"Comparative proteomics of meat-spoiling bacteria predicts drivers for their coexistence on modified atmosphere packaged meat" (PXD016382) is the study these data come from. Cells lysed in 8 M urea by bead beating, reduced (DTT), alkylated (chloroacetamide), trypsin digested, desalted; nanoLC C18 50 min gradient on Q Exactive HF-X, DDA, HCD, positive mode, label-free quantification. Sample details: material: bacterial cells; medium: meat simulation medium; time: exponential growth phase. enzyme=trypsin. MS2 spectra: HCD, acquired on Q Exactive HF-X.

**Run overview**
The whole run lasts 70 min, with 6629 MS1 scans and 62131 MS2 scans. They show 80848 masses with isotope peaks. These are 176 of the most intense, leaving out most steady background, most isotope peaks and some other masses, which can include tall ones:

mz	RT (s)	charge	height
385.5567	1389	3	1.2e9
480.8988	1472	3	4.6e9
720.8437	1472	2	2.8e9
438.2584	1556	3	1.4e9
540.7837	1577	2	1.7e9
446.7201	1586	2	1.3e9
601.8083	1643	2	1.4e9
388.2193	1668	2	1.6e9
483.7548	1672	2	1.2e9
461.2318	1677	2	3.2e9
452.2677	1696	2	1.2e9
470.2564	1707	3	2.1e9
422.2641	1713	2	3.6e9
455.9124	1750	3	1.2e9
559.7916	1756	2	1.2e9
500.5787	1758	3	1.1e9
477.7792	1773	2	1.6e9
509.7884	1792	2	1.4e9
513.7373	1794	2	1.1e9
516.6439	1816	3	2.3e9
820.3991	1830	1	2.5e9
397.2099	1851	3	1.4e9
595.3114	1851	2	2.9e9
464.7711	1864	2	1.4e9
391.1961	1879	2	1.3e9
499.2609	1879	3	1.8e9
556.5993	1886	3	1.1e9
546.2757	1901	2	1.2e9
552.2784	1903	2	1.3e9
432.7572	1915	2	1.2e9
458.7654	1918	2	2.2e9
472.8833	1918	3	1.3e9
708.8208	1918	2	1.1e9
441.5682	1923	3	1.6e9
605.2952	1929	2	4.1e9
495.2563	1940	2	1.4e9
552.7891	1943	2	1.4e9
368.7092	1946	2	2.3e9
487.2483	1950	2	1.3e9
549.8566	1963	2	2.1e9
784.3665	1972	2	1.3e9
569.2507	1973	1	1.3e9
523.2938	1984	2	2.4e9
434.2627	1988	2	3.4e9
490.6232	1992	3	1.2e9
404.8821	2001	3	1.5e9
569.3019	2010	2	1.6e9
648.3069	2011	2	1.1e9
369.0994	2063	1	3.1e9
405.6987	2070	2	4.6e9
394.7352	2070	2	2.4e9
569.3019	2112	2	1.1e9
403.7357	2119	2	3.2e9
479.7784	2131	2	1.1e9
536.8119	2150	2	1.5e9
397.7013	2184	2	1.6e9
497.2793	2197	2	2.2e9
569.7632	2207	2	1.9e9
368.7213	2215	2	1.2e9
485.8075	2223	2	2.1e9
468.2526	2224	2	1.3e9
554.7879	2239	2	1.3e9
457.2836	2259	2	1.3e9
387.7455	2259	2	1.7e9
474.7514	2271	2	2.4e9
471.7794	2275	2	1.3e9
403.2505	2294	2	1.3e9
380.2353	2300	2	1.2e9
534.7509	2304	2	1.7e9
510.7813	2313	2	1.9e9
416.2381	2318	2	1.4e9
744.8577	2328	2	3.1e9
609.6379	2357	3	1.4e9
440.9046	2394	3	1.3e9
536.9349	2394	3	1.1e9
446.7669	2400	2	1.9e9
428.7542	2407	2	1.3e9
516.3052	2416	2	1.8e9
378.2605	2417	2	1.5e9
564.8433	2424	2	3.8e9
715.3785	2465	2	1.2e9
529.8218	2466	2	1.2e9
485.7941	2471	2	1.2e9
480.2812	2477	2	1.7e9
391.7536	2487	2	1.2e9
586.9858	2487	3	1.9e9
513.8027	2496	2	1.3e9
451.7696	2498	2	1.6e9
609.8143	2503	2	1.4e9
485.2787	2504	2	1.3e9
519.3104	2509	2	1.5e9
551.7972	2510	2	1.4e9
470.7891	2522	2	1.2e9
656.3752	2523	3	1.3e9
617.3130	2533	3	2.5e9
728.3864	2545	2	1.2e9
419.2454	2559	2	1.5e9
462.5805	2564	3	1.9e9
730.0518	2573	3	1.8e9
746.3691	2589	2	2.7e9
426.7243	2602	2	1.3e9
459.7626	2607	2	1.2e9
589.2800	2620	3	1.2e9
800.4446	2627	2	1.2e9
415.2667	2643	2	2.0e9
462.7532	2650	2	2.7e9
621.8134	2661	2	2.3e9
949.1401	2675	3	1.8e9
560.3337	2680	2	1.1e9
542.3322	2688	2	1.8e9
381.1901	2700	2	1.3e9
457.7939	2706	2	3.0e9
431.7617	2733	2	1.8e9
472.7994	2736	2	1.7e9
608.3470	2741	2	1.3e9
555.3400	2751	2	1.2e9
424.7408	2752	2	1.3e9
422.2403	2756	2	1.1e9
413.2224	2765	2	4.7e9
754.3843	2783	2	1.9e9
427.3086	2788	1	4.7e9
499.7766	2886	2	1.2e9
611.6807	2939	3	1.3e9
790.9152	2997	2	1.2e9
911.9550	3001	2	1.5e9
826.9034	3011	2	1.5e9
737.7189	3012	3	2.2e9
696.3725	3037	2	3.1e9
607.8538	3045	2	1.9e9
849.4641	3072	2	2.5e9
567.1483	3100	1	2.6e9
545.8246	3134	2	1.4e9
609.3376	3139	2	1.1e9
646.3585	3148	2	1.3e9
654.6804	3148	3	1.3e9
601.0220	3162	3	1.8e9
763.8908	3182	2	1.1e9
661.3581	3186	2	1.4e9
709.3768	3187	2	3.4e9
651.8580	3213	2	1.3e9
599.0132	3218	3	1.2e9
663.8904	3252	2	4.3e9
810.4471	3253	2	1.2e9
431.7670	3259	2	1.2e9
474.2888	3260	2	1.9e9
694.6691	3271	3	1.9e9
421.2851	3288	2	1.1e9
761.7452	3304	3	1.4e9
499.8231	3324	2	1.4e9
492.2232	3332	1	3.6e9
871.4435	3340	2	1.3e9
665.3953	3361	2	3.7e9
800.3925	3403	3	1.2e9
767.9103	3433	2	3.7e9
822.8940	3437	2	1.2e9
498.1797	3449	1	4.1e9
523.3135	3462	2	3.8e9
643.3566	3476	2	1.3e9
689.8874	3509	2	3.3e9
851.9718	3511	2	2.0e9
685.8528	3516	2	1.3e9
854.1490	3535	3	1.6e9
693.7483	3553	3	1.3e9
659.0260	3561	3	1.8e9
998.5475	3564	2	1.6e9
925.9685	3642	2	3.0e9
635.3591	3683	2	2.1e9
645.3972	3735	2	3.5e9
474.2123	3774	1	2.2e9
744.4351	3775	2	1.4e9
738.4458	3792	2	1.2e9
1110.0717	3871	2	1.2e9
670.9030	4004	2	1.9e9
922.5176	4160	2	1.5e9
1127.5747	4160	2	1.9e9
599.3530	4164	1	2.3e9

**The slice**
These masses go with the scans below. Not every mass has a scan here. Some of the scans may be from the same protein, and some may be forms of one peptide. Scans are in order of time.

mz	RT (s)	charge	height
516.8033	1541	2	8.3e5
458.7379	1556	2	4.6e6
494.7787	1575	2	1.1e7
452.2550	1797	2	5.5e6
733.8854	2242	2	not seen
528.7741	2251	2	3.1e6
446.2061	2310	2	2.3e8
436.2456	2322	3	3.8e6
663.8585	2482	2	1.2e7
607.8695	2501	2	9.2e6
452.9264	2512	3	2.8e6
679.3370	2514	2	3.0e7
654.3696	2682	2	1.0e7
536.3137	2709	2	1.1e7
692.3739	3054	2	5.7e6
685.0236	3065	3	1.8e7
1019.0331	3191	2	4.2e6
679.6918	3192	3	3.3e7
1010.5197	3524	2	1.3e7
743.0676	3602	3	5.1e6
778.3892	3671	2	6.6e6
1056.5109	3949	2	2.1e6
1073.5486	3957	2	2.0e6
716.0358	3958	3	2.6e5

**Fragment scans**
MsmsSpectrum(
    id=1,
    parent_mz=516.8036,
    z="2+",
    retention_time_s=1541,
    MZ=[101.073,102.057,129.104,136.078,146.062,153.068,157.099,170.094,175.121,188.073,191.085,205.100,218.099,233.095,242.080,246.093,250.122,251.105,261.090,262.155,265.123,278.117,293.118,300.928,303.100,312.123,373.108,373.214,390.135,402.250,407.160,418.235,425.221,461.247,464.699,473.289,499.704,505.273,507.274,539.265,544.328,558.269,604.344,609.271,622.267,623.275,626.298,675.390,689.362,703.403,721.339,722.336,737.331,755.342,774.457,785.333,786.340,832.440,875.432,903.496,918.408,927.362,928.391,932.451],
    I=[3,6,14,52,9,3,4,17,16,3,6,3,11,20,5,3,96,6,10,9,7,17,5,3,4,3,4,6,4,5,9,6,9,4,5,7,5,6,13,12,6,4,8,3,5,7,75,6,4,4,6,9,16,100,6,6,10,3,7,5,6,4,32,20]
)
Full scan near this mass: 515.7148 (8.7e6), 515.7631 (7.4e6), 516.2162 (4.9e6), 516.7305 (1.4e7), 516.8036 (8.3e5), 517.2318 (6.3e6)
Fragment matches: y1 at 175.121, y2 at 262.155, y6 at 604.344, Imm-E at 102.057, y8 at 774.457, y7 at 675.390, y9 at 903.496
Peptide: KEVATAGLSR selected as M+1
Reliability: probable, 90%

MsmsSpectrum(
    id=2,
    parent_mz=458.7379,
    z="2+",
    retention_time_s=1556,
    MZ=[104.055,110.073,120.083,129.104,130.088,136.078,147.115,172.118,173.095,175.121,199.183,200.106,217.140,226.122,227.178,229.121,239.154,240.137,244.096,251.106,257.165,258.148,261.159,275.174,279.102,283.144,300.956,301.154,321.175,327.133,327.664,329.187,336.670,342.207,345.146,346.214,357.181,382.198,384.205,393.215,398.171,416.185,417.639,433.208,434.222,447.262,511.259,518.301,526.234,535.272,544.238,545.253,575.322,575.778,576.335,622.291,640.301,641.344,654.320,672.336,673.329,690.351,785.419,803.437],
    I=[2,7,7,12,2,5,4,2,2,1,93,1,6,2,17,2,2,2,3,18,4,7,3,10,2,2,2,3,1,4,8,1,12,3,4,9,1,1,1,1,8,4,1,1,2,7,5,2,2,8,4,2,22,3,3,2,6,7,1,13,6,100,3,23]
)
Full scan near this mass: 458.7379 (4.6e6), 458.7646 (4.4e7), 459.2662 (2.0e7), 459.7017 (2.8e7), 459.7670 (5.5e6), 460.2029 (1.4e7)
Fragment matches: y5 at 672.336, y5^2 at 336.670, y4 at 535.272, y5-H2O^2 at 327.664, Imm-H at 110.073, a2 at 217.140, y2-NH3 at 257.165, y6 at 785.419, Imm-M at 104.055, y3 at 434.222, y6-H2O^2 at 384.205, y1 at 175.121, y6^2 at 393.215, y5-H2O at 654.320, b3 at 382.198
Peptide: MLHTC(+57.02)VR
Reliability: probable, 90%

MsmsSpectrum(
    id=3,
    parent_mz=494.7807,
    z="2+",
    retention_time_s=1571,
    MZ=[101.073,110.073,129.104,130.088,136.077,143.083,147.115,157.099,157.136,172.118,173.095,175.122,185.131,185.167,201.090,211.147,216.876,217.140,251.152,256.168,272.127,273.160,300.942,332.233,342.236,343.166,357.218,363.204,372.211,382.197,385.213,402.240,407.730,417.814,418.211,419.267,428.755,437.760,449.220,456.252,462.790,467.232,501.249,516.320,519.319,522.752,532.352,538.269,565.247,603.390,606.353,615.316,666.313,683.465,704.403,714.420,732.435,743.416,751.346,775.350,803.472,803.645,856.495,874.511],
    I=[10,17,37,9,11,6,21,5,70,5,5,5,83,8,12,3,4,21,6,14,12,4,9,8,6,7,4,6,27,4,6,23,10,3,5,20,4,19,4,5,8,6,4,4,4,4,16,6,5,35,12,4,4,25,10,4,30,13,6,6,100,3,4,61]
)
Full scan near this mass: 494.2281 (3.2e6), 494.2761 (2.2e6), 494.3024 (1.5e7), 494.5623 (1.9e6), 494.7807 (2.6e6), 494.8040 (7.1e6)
Fragment matches: y1-H2O at 129.104, y7^2 at 372.211, a2 at 217.140, y1 at 147.115, Imm-H at 110.073, y7 at 743.416, y6 at 606.353, y1-NH3 at 130.088, y7-H2O^2 at 363.204, b3 at 382.197, y8^2 at 428.755, y5 at 519.319, y8 at 856.495
Peptide: MIHSASTLK selected as M+1
Reliability: favoured, 75%

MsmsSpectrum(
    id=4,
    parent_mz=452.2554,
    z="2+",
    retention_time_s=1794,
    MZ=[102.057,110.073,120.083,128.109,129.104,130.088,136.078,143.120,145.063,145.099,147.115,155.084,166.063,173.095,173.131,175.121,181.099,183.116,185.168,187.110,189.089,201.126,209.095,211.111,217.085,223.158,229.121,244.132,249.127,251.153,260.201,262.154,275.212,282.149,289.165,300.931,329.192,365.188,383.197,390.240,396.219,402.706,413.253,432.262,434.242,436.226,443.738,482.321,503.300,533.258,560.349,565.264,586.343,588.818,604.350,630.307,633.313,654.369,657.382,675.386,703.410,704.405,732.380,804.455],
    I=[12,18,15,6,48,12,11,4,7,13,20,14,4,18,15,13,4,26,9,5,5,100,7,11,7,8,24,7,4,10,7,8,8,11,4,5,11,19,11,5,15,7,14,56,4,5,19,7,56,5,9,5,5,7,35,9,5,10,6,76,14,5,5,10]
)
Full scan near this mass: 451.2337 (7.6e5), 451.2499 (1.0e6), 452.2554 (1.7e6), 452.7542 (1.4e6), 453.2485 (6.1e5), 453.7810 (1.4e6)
Fragment matches: a2 at 201.126, y7 at 675.386, y5 at 503.300, y4 at 432.262, y6 at 604.350, b2 at 229.121, precursor-NH3^2 at 443.738, int(AT) at 173.095, int(AT-H2O) at 155.084, int(AT-CO) at 145.099, y1 at 175.121, a1 at 102.057, b4-H2O at 383.197, y7-H2O^2 at 329.192, b3-H2O at 282.149, b2-H2O at 211.111, y2 at 262.154, int(ATA) at 244.132, y7-H2O at 657.382, y6-H2O at 586.343
Peptide: EVATAGLSR
Reliability: secure, 99%

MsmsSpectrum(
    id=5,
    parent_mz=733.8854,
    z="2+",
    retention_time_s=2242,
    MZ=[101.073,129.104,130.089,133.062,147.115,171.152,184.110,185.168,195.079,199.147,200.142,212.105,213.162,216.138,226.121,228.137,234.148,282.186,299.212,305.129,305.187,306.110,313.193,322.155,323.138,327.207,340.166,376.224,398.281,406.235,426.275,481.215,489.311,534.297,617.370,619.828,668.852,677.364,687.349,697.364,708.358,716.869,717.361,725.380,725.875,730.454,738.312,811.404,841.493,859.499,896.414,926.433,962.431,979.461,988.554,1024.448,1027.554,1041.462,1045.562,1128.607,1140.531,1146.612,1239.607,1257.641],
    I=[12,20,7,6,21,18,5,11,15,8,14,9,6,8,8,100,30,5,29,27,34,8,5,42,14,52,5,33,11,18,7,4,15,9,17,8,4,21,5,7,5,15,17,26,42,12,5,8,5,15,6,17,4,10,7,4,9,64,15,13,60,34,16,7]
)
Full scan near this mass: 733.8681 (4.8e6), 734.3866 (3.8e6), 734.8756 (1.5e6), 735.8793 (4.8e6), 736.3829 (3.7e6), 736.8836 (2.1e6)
Fragment matches: b2 at 228.137, y3 at 305.187, y1 at 147.115, y12 at 1239.607, a2 at 200.142, a1 at 101.073, y1-NH3 at 130.089, b7-H2O at 687.349
Peptide: QVAAFTSAKEESAK
Reliability: uncertain, 60%

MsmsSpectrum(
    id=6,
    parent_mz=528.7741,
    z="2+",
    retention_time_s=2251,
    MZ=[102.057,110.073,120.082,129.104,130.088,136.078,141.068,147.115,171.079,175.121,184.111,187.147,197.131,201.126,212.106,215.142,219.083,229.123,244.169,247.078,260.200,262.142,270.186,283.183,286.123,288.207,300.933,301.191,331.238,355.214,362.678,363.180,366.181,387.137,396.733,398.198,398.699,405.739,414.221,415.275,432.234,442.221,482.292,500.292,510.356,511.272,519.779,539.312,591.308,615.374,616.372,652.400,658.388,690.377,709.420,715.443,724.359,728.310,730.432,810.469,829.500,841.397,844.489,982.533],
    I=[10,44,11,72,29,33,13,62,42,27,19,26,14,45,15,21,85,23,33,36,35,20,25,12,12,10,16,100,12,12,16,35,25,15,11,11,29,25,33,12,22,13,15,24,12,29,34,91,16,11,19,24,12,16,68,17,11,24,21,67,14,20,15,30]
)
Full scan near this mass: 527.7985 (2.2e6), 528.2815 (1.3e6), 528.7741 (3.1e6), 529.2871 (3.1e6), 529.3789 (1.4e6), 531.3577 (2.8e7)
Fragment matches: y5 at 539.312, a2 at 219.083, y7 at 709.420, y8 at 810.469, Imm-H at 110.073, b2 at 247.078, y1 at 175.121, y8^2 at 405.739, y6 at 652.400, b4-H2O at 387.137, y4 at 482.292, y7^2 at 355.214, y8-H2O^2 at 396.733, y2 at 288.207
Peptide: DMTGLGGHLR
Reliability: secure, 99%

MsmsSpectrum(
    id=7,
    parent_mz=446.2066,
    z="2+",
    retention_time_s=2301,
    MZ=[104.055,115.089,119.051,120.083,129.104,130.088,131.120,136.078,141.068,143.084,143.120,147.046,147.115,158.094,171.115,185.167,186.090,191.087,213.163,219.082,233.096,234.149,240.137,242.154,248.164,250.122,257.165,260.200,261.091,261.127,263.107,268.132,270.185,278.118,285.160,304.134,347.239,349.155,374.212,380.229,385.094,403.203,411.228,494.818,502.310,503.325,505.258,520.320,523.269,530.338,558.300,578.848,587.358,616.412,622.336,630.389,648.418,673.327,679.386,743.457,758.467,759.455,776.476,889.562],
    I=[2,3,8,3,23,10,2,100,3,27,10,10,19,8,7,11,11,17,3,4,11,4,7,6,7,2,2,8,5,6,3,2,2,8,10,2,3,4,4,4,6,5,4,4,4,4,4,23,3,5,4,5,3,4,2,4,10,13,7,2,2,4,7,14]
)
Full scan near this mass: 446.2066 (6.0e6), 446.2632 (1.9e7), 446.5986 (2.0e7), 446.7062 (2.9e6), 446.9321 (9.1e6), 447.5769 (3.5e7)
Fragment matches: Imm-Y at 136.078, y1-H2O at 129.104, y1 at 147.115, a2 at 191.087, y5 at 673.327, y1-NH3 at 130.088, y2 at 248.164, y3 at 411.228, b2 at 219.082, y4 at 558.300, Imm-F at 120.083, Imm-M at 104.055
Peptide: SMDFYTK
Reliability: secure, 99%
Further peaks fit a co-eluting peptide: AADKHVVLGVLSK, charge 3, m/z 446.28; its peaks: b2 at 143.084, y2 at 234.149, y5 at 503.325, b5 at 523.269, y6 at 616.412, b6 at 622.336

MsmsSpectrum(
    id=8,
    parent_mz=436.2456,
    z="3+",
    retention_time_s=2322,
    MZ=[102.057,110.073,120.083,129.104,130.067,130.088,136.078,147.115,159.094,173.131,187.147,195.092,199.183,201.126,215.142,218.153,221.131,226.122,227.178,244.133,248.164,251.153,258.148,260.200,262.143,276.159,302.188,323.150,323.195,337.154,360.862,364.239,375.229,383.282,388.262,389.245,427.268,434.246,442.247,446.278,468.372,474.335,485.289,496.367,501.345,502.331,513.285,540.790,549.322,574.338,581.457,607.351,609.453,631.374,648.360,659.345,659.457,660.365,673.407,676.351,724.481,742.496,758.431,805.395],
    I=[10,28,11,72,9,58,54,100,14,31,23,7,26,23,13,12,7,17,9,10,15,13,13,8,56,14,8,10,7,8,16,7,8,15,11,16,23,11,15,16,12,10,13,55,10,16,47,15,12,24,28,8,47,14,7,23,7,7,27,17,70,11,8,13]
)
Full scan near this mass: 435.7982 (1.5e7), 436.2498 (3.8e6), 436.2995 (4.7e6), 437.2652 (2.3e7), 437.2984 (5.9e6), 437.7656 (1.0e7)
Fragment matches: y1 at 147.115, y1-H2O at 129.104, y1-NH3 at 130.088, Imm-Y at 136.078, b5 at 513.285, b6 at 676.351, y4 at 502.331, y3 at 389.245, b4 at 442.247, y5 at 631.374, y2 at 276.159, a5 at 485.289, y2-H2O at 258.148, b7 at 805.395, b2-NH3^2 at 120.083, Imm-E at 102.057, y2-NH3^2 at 130.067
Peptide: VRDAAYEIIEK
Reliability: secure, 99%
Further peaks fit a co-eluting peptide: RLIIIDK, charge 2, m/z 435.80; its peaks: y2 at 262.143, y3 at 375.229, b3 at 383.282, b4 at 496.367, b5 at 609.453, b6 at 724.481

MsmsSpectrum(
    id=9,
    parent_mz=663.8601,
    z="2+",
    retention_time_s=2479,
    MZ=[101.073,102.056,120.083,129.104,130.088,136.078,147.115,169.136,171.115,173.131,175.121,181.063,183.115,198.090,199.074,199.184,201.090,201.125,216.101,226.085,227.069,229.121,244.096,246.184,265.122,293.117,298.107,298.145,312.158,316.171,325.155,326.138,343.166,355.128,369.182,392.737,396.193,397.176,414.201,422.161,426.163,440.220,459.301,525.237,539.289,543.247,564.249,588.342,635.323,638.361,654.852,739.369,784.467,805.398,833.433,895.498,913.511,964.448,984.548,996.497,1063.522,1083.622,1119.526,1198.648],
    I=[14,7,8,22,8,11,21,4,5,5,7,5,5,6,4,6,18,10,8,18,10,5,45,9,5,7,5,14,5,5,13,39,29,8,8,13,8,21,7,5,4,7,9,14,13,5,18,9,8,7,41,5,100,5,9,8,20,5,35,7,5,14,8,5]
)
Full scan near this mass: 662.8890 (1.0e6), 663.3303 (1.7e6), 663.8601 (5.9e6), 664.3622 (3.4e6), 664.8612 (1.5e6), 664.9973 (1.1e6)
Fragment matches: y7 at 784.467, b2 at 244.096, precursor-H2O^2 at 654.852, b3-NH3 at 326.138, y9 at 984.548, b3 at 343.166, y1-H2O at 129.104, y1 at 147.115, b4-NH3 at 397.176, y8 at 913.511, b2-H2O at 226.085, int(AE) at 201.090, int(AEP) at 298.145, b5-H2O at 525.237, y10 at 1083.622, a1 at 101.073, b3-H2O at 325.155, int(PVENV) at 539.289, y7^2 at 392.737, b2-NH3 at 227.069, int(VE-CO) at 201.125, y4 at 459.301, y5 at 588.342, y2 at 246.184, a2 at 216.101, y1-NH3 at 130.088, b4-H2O at 396.193, y8-H2O at 895.498, int(PVEN) at 440.220, int(PVENVV) at 638.361, b4 at 414.201, Imm-E at 102.056, int(VE) at 229.121, b10-H2O at 1063.522, int(VA) at 171.115, b7 at 739.369, y11 at 1198.648, b5 at 543.247, b9-H2O at 964.448
Peptide: QDVAEPVENVVK
Reliability: secure, 99%

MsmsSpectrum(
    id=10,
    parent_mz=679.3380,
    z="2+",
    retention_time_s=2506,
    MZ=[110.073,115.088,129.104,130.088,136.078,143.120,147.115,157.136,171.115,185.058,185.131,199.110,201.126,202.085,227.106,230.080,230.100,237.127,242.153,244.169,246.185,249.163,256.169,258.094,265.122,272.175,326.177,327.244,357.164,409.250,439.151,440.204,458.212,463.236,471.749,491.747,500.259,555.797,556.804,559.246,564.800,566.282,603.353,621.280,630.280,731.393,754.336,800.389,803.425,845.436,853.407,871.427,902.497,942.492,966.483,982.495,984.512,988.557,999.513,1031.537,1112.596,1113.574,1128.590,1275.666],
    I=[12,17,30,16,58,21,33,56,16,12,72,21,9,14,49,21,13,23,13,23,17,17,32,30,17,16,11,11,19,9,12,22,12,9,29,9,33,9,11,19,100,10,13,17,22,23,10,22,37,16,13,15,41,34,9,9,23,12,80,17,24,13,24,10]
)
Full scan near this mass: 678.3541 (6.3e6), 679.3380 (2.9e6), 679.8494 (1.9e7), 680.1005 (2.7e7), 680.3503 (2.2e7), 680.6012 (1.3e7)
Fragment matches: y10^2 at 564.800, y8 at 902.497, y7 at 803.425, y1 at 147.115, y1-H2O at 129.104, y10 at 1128.590, b2 at 230.080, y9 at 1031.537, y2 at 246.185, y1-NH3 at 130.088, a2 at 202.085, b4-NH3 at 439.151, int(PEV) at 326.177, y10-H2O^2 at 555.797
Peptide: DNPEVDEEALVK
Reliability: secure, 99%

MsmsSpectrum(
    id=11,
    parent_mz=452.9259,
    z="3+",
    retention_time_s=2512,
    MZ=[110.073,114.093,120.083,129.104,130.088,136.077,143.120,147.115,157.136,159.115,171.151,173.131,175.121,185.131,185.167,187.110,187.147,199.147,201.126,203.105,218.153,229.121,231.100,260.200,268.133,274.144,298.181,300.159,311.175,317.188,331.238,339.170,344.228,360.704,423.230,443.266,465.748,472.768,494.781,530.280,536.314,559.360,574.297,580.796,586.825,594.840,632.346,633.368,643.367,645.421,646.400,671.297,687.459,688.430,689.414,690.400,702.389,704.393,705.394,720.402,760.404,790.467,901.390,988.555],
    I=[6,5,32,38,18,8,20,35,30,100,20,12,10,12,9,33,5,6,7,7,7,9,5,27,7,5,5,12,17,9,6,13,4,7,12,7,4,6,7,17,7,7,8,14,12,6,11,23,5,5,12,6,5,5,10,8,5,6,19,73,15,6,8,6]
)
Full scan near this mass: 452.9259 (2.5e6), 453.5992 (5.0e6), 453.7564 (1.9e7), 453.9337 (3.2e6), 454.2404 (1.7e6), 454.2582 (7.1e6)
Fragment matches: a2 at 157.136, y9^2 at 530.280, y6 at 760.404, y10^2 at 586.825, b2 at 185.131, y5 at 632.346, y1 at 175.121, y8^2 at 472.768, y11^2 at 643.367
Peptide: ALIDAIQAEKER
Reliability: probable, 90%
Further peaks fit a co-eluting peptide: SVSPLFEK, charge 2, m/z 453.76; its peaks: y1 at 147.115, b2 at 187.110, b3 at 274.144, y3 at 423.230, y4 at 536.314, y5 at 633.368, y6 at 720.402

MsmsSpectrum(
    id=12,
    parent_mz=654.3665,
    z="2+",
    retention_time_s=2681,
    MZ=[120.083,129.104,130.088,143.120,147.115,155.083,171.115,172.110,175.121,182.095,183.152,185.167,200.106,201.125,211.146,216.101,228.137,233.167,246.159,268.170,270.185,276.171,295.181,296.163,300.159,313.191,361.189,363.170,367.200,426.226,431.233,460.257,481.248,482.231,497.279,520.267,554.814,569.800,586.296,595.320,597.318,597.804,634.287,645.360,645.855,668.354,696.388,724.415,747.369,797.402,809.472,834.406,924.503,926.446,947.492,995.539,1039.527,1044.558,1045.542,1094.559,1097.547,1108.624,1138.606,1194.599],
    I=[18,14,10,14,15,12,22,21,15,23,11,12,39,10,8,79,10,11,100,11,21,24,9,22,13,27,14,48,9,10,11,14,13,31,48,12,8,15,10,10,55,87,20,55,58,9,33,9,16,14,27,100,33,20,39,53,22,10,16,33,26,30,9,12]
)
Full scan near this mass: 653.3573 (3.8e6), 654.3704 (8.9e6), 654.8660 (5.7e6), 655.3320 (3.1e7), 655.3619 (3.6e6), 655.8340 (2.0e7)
Fragment matches: y2 at 246.159, precursor-NH3^2 at 645.855, y5 at 597.318, precursor-H2O^2 at 645.360, y9 at 995.539, b2 at 200.106, y6 at 696.388, y8 at 924.503, b5-NH3 at 482.231, y10 at 1108.624, y7 at 809.472, b3 at 313.191, b2-H2O at 182.095, b3-NH3 at 296.163, a2 at 172.110, b10-NH3 at 1045.542, y1 at 175.121, y4 at 460.257, y3 at 361.189, int(IAD) at 300.159, b5-H2O at 481.248, b10-H2O at 1044.558, b6-NH3 at 595.320, b3-H2O at 295.181, b4-NH3 at 367.200, y10^2 at 554.814
Peptide: QAIADLVHVDAR
Reliability: secure, 99%
Further peaks fit a co-eluting peptide: AVVLEELEHGGR, charge 2, m/z 654.86; its peaks: b2 at 171.115, b3 at 270.185, y4 at 426.226, y6 at 668.354, y7 at 797.402, y8 at 926.446, y9 at 1039.527, y10 at 1138.606

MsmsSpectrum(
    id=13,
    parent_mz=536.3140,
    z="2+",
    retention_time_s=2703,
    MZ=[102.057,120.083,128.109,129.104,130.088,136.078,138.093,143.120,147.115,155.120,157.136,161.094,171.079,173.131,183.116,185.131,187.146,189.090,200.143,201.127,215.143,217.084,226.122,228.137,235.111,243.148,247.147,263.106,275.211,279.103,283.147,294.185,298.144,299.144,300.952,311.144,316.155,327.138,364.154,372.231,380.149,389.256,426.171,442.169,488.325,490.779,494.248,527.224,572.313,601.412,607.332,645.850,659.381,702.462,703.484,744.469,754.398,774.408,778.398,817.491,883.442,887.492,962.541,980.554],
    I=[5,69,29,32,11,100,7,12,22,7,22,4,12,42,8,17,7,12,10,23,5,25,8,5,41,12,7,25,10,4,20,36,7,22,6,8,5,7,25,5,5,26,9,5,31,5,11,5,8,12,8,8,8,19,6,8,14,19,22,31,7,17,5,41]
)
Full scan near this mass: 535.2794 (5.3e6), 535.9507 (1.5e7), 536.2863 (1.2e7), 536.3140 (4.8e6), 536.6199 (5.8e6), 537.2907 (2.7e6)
Fragment matches: y1-H2O at 129.104, y1 at 147.115, a2 at 157.136, y7 at 774.408, b2 at 185.131, y8 at 887.492, y1-NH3 at 130.088, y6 at 659.381, Imm-E at 102.057
Peptide: ALIDAIQAEK
Reliability: probable, 90%

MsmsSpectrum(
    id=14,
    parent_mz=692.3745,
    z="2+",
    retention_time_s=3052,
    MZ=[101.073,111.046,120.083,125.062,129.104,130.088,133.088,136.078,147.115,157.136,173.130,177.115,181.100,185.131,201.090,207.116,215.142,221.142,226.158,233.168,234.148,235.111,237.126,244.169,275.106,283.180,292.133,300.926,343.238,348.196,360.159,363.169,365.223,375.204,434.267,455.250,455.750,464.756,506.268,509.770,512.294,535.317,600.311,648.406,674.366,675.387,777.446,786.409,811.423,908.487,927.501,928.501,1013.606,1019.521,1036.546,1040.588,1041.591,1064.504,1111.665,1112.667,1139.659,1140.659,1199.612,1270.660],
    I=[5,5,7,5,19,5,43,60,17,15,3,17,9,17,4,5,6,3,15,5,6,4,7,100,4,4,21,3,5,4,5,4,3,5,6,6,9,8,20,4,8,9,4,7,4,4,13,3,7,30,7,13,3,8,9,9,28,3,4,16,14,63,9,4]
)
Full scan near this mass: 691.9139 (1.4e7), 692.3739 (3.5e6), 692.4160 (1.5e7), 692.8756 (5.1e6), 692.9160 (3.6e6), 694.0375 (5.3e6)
Fragment matches: Imm-Y at 136.078, y8 at 908.487, y1-H2O at 129.104, y1 at 147.115, b2 at 185.131, a2 at 157.136, y7 at 777.446, y5 at 535.317, y10 at 1199.612, y9 at 1036.546, y9-NH3 at 1019.521, y6 at 648.406, y2 at 234.148, y4 at 434.267, y1-NH3 at 130.088, Imm-Q at 101.073, b3 at 348.196, y9-H2O^2 at 509.770, y10^2 at 600.311, int(AYQ) at 363.169, y11 at 1270.660
Peptide: LAYQMELTSLSK
Reliability: secure, 99%

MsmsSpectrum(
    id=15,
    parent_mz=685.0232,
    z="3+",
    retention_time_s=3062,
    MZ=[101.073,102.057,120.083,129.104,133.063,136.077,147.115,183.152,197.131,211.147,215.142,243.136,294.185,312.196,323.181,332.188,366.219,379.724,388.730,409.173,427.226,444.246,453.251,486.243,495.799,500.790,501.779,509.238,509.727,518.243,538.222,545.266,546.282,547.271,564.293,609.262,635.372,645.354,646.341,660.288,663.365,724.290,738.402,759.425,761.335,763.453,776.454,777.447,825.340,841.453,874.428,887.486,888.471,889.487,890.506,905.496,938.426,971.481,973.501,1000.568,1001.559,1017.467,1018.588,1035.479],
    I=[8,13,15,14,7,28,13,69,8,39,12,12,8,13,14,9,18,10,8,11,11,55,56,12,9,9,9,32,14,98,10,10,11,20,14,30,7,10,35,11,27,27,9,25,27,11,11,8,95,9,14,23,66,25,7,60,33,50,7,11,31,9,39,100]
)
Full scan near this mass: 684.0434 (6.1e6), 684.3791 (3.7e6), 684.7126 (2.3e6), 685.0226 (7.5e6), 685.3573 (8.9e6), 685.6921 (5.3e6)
Fragment matches: y9 at 1035.479, y9^2 at 518.243, y7 at 825.340, int(IP-CO) at 183.152, b8-NH3 at 888.471, b8 at 905.496, b8^2 at 453.251, b8-H2O^2 at 444.246, y9-CH4SO at 971.481, b9 at 1018.588, int(IP) at 211.147, b6-NH3 at 646.341, y8 at 938.426, y9-H2O^2 at 509.238, b9-NH3 at 1001.559, y5 at 609.262, y7-CH4SO at 761.335, b6 at 663.365, y6 at 724.290, b7-NH3 at 759.425, b8-H2O at 887.486, b5-NH3 at 547.271, b6-H2O^2 at 323.181, y9-NH3^2 at 509.727, y1-H2O at 129.104, b5 at 564.293, y8-CH4SO at 874.428, y1 at 147.115, Imm-E at 102.057, int(PLT) at 312.196, y9-CH4SO^2 at 486.243, int(IE) at 243.136, int(LT) at 215.142, b9-H2O at 1000.568, y6-CH4SO at 660.288, b7 at 776.454, b5-H2O at 546.282, int(PLTD) at 427.226, b7-H2O^2 at 379.724, y4 at 538.222, b6-H2O at 645.354, y5-CH4SO at 545.266, b6^2 at 332.188, y9-H2O at 1017.467, b9-H2O^2 at 500.790, a1 at 101.073, b7^2 at 388.730, int(LT-H2O) at 197.131, int(PLT-H2O) at 294.185, a6 at 635.372
Peptide: QGIQHVIEIPLTDAEM(+15.99)DK
Reliability: secure, 99%

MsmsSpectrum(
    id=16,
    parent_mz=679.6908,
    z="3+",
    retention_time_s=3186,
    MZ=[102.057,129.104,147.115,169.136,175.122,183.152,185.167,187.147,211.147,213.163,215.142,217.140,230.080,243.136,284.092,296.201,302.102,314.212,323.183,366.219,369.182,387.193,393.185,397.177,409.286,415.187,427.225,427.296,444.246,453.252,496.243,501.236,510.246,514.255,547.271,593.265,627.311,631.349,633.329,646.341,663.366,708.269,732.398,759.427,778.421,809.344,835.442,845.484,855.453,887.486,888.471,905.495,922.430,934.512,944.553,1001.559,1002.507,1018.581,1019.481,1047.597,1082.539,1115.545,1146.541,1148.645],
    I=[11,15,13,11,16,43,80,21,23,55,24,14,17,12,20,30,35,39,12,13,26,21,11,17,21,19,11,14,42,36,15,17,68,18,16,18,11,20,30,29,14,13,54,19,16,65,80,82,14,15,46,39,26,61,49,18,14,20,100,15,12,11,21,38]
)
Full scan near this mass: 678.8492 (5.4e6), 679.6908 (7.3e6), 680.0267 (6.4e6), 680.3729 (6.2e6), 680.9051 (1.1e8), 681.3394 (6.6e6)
Against scan 15, this peptide measures about 16.00 Da lighter. The peaks in common include that scan's b6, b8, b8^2, b9 and y1. Shifted by that mass, divided by the ion's charge: that scan's y5 to 593.265, y7 to 809.344, y8 to 922.430, y9 to 1019.481, y9^2 to 510.246.
Fragment matches: y9 at 1019.481, y9^2 at 510.246, y7 at 809.344, b16^2 at 888.471, b8-H2O^2 at 444.246, b8 at 905.495, b8^2 at 453.252, b6-NH3 at 646.341, y8 at 922.430, b9 at 1018.581, b7-NH3 at 759.427, y5 at 593.265, b9-NH3 at 1001.559, y9-H2O^2 at 501.236, b5-NH3 at 547.271, y1-H2O at 129.104, b8-H2O at 887.486, b6 at 663.366, y1 at 147.115, b6-H2O^2 at 323.183, y10-NH3 at 1115.545, int(PLTDAE) at 627.311, y3 at 393.185, int(PLTD) at 427.225, Imm-E at 102.057
Peptide: QGIQHVIEIPLTDAEMDK
Reliability: secure, 99%

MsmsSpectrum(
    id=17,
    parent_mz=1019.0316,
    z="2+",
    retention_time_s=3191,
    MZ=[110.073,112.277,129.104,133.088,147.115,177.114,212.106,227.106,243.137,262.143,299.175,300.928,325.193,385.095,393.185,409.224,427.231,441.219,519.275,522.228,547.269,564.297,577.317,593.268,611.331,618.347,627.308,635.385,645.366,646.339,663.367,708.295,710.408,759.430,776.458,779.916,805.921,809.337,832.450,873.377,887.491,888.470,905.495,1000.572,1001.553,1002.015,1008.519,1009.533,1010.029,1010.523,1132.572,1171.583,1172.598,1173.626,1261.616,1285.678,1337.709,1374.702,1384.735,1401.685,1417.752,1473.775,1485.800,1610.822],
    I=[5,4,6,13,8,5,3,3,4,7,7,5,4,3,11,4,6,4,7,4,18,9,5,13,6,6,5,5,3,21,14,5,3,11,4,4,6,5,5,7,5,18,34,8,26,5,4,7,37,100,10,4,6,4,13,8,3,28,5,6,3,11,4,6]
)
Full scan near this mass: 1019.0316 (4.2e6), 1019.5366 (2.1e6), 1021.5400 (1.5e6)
Same neutral mass as scan 16, at another charge and at about the same time. Recurring here: scan 16's b6, b8, b16^2, y1, y3 and y5.
Fragment matches: precursor-NH3^2 at 1010.523, precursor-H2O^2 at 1010.029, b8 at 905.495, y12 at 1374.702, b9-NH3 at 1001.553, b6-NH3 at 646.339, b16^2 at 888.470, b5-NH3 at 547.269, b6 at 663.367, y11 at 1261.616, y5 at 593.268, y3 at 393.185, b7-NH3 at 759.430, y13 at 1473.775, y10 at 1132.572, b5 at 564.297, y1 at 147.115, b9-H2O at 1000.572, y2 at 262.143, b3 at 299.175, b4 at 427.231, y1-H2O at 129.104, y14^2 at 805.921, y14 at 1610.822, y6 at 708.295, Imm-H at 110.073, int(PLTDAE) at 627.308, b8-H2O at 887.491, y4 at 522.228, b4-H2O at 409.224, int(IE) at 243.137, b7 at 776.458
Peptide: QGIQHVIEIPLTDAEMDK
Reliability: secure, 99%

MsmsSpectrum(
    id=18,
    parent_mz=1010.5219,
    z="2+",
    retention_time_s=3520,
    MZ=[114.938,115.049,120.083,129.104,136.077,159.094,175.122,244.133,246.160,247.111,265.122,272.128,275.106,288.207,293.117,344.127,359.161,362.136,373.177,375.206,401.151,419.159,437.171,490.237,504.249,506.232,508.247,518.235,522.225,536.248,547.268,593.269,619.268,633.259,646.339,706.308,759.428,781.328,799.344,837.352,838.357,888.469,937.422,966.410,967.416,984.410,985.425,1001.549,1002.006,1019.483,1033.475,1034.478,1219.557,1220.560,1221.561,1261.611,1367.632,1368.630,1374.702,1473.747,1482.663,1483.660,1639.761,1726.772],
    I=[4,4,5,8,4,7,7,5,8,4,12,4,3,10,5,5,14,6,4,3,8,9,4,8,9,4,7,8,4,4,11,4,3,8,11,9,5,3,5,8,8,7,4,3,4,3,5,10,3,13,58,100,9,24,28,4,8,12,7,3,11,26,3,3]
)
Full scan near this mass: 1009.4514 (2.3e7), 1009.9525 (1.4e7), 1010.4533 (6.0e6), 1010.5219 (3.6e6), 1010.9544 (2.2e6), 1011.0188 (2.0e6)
Against scan 17, the neutral mass is about 17.02 Da lighter. The peaks in common include that scan's y4, y5, y11, y12 and y13. Shifted by that mass: scan 17's b5 to 547.268, b6 to 646.339, b7 to 759.428, b8 to 888.469.
Fragment matches: y9 at 1019.483, b3-NH3 at 265.122, b5 at 547.268, b6 at 646.339, b9 at 1001.549, y1-H2O at 129.104, y12 at 1374.702, b8 at 888.469, b7 at 759.428, y2-H2O at 244.133, y4 at 522.225, y5 at 593.269, y11 at 1261.611, y13 at 1473.747, precursor-NH3^2 at 1002.006
Peptide: (-17.03)-QGIQHVIEIPLTDAEMDK
Reliability: probable, 90%
Further peaks fit a co-eluting peptide: EYSGVDFWPVMSDEEAR, charge 2, m/z 1008.95; its peaks: y1 at 175.122, y2 at 246.160, b2 at 293.117, b4 at 437.171, y4 at 504.249, y6 at 706.308, y7 at 837.352, y9 at 1033.475, y10 at 1219.557

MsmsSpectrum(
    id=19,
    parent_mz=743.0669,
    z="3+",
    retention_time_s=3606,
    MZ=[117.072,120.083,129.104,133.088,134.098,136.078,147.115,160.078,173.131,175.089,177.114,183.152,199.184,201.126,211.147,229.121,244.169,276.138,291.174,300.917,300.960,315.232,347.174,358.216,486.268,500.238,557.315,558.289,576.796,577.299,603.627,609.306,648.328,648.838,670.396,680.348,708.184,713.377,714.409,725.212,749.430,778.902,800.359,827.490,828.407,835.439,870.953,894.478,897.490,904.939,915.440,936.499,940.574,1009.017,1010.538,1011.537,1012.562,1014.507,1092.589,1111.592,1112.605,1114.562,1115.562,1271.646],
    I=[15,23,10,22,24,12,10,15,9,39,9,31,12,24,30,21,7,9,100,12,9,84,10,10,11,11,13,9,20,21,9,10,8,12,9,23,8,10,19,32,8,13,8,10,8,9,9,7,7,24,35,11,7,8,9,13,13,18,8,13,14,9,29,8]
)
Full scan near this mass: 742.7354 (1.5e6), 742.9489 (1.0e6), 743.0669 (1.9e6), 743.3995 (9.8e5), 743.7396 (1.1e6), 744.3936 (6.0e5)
Fragment matches: none
Peptide: no confident match

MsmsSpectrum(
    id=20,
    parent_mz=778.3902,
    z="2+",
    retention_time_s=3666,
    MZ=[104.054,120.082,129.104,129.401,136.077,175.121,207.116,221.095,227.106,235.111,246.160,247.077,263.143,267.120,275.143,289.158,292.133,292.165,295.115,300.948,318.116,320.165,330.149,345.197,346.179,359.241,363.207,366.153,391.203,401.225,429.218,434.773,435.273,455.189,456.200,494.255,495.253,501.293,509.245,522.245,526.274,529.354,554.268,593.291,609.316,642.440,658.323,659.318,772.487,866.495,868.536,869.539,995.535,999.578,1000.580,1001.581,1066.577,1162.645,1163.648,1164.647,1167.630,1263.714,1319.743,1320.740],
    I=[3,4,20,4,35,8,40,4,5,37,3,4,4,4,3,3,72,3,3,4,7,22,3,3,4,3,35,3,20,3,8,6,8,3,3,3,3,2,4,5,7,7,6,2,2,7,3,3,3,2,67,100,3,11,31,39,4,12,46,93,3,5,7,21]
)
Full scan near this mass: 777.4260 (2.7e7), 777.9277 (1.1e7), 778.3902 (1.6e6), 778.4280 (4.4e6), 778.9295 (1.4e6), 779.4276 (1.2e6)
Fragment matches: y1-H2O at 129.104, b3 at 318.116, b2 at 247.077, Imm-F at 120.082, y10 at 1066.577, y9 at 995.535, y11 at 1167.630, Imm-M at 104.054, y8 at 866.495
Peptide: MDAATAEMVFSAIAK
Reliability: probable, 90%
Further peaks fit a co-eluting peptide: AYGVYMPELGLLAR, charge 2, m/z 776.92; its peaks: y1 at 175.121, b2 at 235.111, y2 at 246.160, b3 at 292.133, b4 at 391.203, y5 at 529.354, b5 at 554.268, y6 at 642.440, y8 at 868.536, y9 at 999.578, y10 at 1162.645

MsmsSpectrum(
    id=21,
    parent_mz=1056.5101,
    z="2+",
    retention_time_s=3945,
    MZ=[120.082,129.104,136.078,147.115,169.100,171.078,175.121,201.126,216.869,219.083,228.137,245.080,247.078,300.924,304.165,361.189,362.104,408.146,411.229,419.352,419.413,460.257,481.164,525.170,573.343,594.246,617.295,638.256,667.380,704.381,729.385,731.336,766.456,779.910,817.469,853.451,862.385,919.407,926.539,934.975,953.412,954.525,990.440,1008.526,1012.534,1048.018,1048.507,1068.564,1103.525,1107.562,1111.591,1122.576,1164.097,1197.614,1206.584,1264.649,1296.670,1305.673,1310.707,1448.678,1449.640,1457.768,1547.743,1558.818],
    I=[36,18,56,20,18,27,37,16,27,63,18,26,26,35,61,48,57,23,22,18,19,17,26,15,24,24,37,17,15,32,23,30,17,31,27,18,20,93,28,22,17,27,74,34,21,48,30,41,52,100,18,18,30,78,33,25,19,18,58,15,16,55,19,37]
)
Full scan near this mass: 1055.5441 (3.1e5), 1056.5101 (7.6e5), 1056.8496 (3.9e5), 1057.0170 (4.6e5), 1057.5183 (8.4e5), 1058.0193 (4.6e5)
Fragment matches: none
Peptide: none found

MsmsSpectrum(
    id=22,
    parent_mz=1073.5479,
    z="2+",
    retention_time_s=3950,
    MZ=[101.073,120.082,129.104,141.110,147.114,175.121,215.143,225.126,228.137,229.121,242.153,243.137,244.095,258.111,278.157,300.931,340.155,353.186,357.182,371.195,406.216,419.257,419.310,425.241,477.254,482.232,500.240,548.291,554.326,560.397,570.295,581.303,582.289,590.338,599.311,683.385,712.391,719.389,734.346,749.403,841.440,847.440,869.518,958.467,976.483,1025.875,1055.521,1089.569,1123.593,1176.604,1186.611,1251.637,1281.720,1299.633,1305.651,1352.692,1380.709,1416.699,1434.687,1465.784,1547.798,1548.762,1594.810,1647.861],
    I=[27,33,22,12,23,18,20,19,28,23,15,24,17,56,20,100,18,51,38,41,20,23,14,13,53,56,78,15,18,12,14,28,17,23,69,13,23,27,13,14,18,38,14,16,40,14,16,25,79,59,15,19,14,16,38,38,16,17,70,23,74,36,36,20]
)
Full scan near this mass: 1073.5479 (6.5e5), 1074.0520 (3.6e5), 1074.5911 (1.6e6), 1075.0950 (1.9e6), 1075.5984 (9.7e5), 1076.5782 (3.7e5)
Fragment matches: b4 at 500.240, y13 at 1547.798, y12 at 1434.687, b5 at 599.311, y10 at 1176.604, int(QE) at 258.111, b4-H2O at 482.232, y4 at 477.254, b3-H2O at 353.186, b3 at 371.195, y8 at 976.483, y11 at 1305.651, y7 at 847.440, int(QEV) at 357.182, b5-H2O at 581.303, Imm-Q at 101.073, y6 at 719.389, y9 at 1089.569, b2 at 243.137, y1 at 147.114, int(EV) at 229.121, y5 at 590.338, b6 at 712.391, y1-H2O at 129.104, y2 at 278.157, a2 at 215.143, y3 at 406.216, b2-H2O at 225.126, b7 at 841.440, y12-H2O at 1416.699, b5-NH3 at 582.289, b11 at 1299.633, y8-H2O at 958.467, int(IQ) at 242.153
Peptide: EIQEVIEESLEQELAQMK
Reliability: secure, 99%

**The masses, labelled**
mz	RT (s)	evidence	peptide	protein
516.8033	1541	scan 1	KEVATAGLSR selected as M+1	Bax inhibitor-1/YccA family protein (A0AAW9JMJ3)
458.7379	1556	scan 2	MLHTC(+57.02)VR	Aldoketomutase (A0AAW9JYW8)
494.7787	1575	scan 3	MIHSASTLK selected as M+1 (uncertain)	ldh, if the peptide is right
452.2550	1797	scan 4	EVATAGLSR	Bax inhibitor-1/YccA family protein (A0AAW9JMJ3)
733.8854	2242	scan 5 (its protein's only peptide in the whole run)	QVAAFTSAKEESAK (uncertain)	NlpC/P60 domain-containing protein (A0A7Z8G3L0), if the peptide is right (rests on one peptide)
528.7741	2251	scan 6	DMTGLGGHLR	Bax inhibitor-1/YccA family protein (A0AAW9JMJ3)
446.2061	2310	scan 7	SMDFYTK	Aldoketomutase (A0AAW9JYW8)
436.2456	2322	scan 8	VRDAAYEIIEK	ldh
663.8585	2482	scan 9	QDVAEPVENVVK	BMC domain-containing protein (A0AAW9K267)
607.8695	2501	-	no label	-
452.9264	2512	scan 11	ALIDAIQAEKER	BMC domain-containing protein (A0AAW9K267)
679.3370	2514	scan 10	DNPEVDEEALVK	ldh
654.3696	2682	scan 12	QAIADLVHVDAR	ldh
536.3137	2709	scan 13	ALIDAIQAEK	BMC domain-containing protein (A0AAW9K267)
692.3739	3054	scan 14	LAYQMELTSLSK	BMC domain-containing protein (A0AAW9K267)
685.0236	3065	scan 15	QGIQHVIEIPLTDAEM(+15.99)DK	ldh
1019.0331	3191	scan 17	QGIQHVIEIPLTDAEMDK	ldh
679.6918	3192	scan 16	QGIQHVIEIPLTDAEMDK	ldh
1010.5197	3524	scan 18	(-17.03)-QGIQHVIEIPLTDAEMDK	ldh
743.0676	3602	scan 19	no label	-
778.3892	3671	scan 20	MDAATAEMVFSAIAK	BMC domain-containing protein (A0AAW9K267)
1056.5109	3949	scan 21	no label	-
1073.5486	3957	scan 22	EIQEVIEESLEQELAQMK	BMC domain-containing protein (A0AAW9K267)
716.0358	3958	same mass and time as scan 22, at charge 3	EIQEVIEESLEQELAQMK	BMC domain-containing protein (A0AAW9K267)

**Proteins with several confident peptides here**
- Scans 1, 4 and 6: 3 peptides of Bax inhibitor-1/YccA family protein (RAK27_03045, A0AAW9JMJ3). These scans cover residues 6-15 and 133-142 of its 231 residues.
- Scans 2 and 7: 2 peptides of Aldoketomutase (RAK27_08450, A0AAW9JYW8). These scans cover residues 5-11 and 18-24 of its 126 residues.
- Scans 8, 10, 12, 15, 16, 17 and 18: 4 peptides of L-lactate dehydrogenase (ldh, A0AAW9JQR5). These scans cover residues 160-171, 205-216, 221-231 and 284-301 of its 321 residues. Scan 3 may belong here too.
- Scans 9, 11, 13, 14, 20 and 22: 6 peptides of BMC domain-containing protein (RAK27_04070, A0AAW9K267). These scans cover residues 80-106, 123-140, 147-158 and 168-179 of its 182 residues.